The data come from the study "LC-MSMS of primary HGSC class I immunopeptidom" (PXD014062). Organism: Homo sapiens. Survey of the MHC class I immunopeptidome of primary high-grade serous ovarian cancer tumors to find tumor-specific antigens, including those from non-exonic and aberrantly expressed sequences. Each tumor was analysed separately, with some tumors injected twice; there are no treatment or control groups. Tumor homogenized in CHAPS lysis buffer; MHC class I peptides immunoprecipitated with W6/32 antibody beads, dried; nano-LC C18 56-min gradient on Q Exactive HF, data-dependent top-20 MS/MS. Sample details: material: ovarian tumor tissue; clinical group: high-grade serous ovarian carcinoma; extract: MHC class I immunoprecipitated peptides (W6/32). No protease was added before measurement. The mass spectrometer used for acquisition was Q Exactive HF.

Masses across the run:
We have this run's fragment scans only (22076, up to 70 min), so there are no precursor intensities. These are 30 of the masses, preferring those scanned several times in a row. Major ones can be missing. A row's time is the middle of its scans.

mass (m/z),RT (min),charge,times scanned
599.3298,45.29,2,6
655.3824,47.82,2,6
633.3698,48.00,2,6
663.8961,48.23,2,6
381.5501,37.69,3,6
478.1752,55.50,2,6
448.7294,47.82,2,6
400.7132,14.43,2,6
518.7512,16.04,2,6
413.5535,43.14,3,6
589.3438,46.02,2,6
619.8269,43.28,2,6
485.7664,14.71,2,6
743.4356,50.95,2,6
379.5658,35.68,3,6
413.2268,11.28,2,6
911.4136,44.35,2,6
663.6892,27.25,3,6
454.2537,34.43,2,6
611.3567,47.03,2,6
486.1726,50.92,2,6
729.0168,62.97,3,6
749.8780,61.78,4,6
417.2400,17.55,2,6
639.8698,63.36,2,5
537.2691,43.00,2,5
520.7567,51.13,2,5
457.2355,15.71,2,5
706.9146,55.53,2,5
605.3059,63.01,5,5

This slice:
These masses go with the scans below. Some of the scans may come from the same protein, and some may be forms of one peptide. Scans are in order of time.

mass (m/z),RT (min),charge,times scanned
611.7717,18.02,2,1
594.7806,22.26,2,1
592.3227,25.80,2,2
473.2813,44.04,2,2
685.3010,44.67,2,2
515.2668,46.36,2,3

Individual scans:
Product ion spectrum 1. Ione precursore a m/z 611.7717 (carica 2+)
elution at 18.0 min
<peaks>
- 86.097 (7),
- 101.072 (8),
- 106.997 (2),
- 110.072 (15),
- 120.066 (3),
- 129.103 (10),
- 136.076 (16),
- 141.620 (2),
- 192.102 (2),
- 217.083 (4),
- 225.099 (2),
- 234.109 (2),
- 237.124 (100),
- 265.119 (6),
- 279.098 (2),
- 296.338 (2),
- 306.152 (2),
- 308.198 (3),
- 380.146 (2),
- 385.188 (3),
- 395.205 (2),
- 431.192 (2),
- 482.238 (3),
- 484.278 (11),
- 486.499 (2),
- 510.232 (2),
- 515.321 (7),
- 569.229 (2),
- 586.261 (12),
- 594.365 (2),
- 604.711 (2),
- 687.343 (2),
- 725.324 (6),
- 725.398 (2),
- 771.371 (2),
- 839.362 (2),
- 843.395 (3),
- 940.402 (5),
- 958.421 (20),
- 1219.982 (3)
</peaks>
Identified fragments:
- y1 +T, 120.066
- y2 +N, 234.109
- y6, 586.261
- y9 +SGI, 843.395
- y10 +D, 958.421
- b2 +TY, 265.119
- b3 +D, 380.146
- b8(2+), 431.192
- y2-NH3, 217.083
- y6-NH3, 569.229
- a2, 237.124
- int HS, 225.099
- int YD, 279.098
- int SGIH, 395.205
- L/I immonium, 86.097
- H immonium, 110.072
- Y immonium, 136.076
Proposed peptide: TYDSGIHSGANT (very strong)
Protein: Junction plakoglobin (JUP, P14923)

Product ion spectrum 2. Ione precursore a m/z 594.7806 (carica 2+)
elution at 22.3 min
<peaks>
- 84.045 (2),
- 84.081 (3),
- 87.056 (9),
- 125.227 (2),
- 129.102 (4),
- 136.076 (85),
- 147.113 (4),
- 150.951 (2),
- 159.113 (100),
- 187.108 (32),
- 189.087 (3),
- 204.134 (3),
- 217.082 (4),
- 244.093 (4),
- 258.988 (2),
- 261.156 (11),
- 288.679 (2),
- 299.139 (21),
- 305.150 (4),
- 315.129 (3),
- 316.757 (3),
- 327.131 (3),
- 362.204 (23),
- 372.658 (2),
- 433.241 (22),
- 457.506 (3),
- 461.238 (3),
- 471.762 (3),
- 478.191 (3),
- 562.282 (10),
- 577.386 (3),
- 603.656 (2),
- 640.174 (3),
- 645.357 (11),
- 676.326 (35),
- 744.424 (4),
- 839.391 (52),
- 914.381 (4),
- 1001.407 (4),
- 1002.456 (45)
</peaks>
Identified fragments:
- y1 +K, 147.113
- y2 +G, 204.134
- y3 +G, 261.156
- y4 +T, 362.204
- y5 +A, 433.241
- y6 +E, 562.282
- y7 +N, 676.326
- y8 +Y, 839.391
- y9 +Y, 1002.456
- b2 +SV, 187.108
- y1-H2O, 129.102
- a2, 159.113
- int NE, 244.093
- int YY-CO, 299.139
- int NEA, 315.129
- int YY, 327.131
- int YNEA, 478.191
- E-H2O immonium, 84.045
- K-NH3 immonium, 84.081
- N immonium, 87.056
- Y immonium, 136.076
Proposed peptide: SVYYNEATGGK (very strong)
Protein: Tubulin beta chain (TUBB, P07437)

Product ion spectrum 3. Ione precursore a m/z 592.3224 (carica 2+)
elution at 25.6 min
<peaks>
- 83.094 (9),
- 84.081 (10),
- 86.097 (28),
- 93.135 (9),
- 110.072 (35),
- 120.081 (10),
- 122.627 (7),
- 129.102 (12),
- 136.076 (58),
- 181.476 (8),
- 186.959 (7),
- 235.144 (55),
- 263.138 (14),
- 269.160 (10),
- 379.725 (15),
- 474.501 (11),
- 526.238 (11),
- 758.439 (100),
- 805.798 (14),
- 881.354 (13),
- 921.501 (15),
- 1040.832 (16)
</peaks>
Identified fragments:
- y2 +HL, 269.160
- y6, 758.439
- y6(2+), 379.725
- y7 +Y, 921.501
- b2 +VY, 263.138
- a2, 235.144
- L/I immonium, 86.097
- H immonium, 110.072
- Y immonium, 136.076
Proposed peptide: VYYPVRHHL (moderate)
Protein: Transformation/transcription domain-associated protein (TRRAP, Q9Y4A5), if the peptide is right

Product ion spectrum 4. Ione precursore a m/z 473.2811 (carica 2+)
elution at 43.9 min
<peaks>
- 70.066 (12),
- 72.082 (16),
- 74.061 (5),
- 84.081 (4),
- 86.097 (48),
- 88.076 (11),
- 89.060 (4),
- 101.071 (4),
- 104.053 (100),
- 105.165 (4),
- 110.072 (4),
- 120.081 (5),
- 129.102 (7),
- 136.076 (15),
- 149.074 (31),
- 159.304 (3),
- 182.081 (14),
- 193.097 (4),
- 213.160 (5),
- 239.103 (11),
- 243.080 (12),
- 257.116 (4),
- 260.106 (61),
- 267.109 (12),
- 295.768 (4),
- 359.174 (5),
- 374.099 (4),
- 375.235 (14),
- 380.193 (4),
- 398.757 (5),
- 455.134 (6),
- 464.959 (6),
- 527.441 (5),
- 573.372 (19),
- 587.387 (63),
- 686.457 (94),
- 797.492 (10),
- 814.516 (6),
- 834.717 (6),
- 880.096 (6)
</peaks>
Identified fragments:
- y3 +SRI, 375.235
- y5 +LV, 587.387
- y6 +V, 686.457
- y7 +Q, 814.516
- b2 +MQ, 260.106
- b3 +V, 359.174
- y7-NH3, 797.492
- y7-H2O(2+), 398.757
- b2-NH3, 243.080
- int VL, 213.160
- V immonium, 72.082
- L/I immonium, 86.097
- Q immonium, 101.071
- M immonium, 104.053
Proposed peptide: MQVLVSRI (very strong)
Protein: Bcl-2-like protein 1 (BCL2L1, Q07817)

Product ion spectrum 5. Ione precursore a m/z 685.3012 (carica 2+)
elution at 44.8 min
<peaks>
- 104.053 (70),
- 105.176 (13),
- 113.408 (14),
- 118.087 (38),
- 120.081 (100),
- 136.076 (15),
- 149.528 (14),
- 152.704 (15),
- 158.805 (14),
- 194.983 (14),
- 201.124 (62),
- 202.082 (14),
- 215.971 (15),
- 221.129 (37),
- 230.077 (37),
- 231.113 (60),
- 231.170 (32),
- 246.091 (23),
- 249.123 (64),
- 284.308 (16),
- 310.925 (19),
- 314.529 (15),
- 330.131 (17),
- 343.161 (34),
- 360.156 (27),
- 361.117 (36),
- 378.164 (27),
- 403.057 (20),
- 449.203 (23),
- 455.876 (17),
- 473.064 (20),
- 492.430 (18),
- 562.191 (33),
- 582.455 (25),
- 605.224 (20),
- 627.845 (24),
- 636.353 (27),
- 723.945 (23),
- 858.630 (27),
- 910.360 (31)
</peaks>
Identified fragments:
- y1 +V, 118.087
- y2 +L, 231.170
- b2 +FT, 249.123
- b3 +E, 378.164
- b4 +A, 449.203
- b8, 910.360
- b2-H2O, 231.113
- b3-H2O, 360.156
- a2, 221.129
- int SN, 202.082
- int ND, 230.077
- int NM, 246.091
- int EAE, 330.131
- int NDL, 343.161
- int MND, 361.117
- M immonium, 104.053
- F immonium, 120.081
Proposed peptide: FTEAESNMNDLV (very strong)
Protein: Tubulin beta chain (TUBB, P07437) (or a close relative)

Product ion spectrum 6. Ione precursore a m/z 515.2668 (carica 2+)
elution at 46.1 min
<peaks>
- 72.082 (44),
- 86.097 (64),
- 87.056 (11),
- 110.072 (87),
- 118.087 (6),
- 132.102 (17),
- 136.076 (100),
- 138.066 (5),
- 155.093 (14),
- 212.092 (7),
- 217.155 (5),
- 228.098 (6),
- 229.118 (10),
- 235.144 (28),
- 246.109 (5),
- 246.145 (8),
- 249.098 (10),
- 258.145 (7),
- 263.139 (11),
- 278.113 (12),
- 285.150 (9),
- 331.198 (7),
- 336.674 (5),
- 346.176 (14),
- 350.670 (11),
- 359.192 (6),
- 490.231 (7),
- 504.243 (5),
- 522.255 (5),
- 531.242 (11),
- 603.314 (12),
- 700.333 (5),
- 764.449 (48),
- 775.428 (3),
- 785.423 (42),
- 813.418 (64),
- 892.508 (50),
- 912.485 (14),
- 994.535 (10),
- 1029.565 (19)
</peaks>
Identified fragments:
- y1 +I, 132.102
- y2 +N, 246.145
- b2 +VY, 263.139
- y2-NH3, 229.118
- b3-H2O, 346.176
- b5-H2O, 490.231
- b6-H2O, 603.314
- a2, 235.144
- int TSG-H2O, 228.098
- int TSG, 246.109
- int SGI, 258.145
- int TSGI, 359.192
- V immonium, 72.082
- L/I immonium, 86.097
- N immonium, 87.056
- Y immonium, 136.076
Proposed peptide: VYTSGIYNI (moderate)
Protein: Tensin-1 (TNS1, Q9HBL0), if the peptide is right

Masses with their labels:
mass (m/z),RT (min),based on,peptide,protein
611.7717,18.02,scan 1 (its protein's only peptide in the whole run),TYDSGIHSGANT,JUP (rests on one peptide)
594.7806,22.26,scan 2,SVYYNEATGGK,TUBB
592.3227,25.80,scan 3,VYYPVRHHL (uncertain),"TRRAP, if the peptide is right"
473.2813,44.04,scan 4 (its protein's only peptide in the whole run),MQVLVSRI,BCL2L1 (rests on one peptide)
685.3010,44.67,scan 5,FTEAESNMNDLV,TUBB (or a close relative)
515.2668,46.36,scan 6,VYTSGIYNI (uncertain),"TNS1, if the peptide is right"

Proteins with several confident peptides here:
- Scans 2 and 5: 2 peptides of Tubulin beta chain (TUBB, P07437). These scans cover residues 48-58 and 408-419 of its 444 residues. 1 of the peptides could also come from a close relative.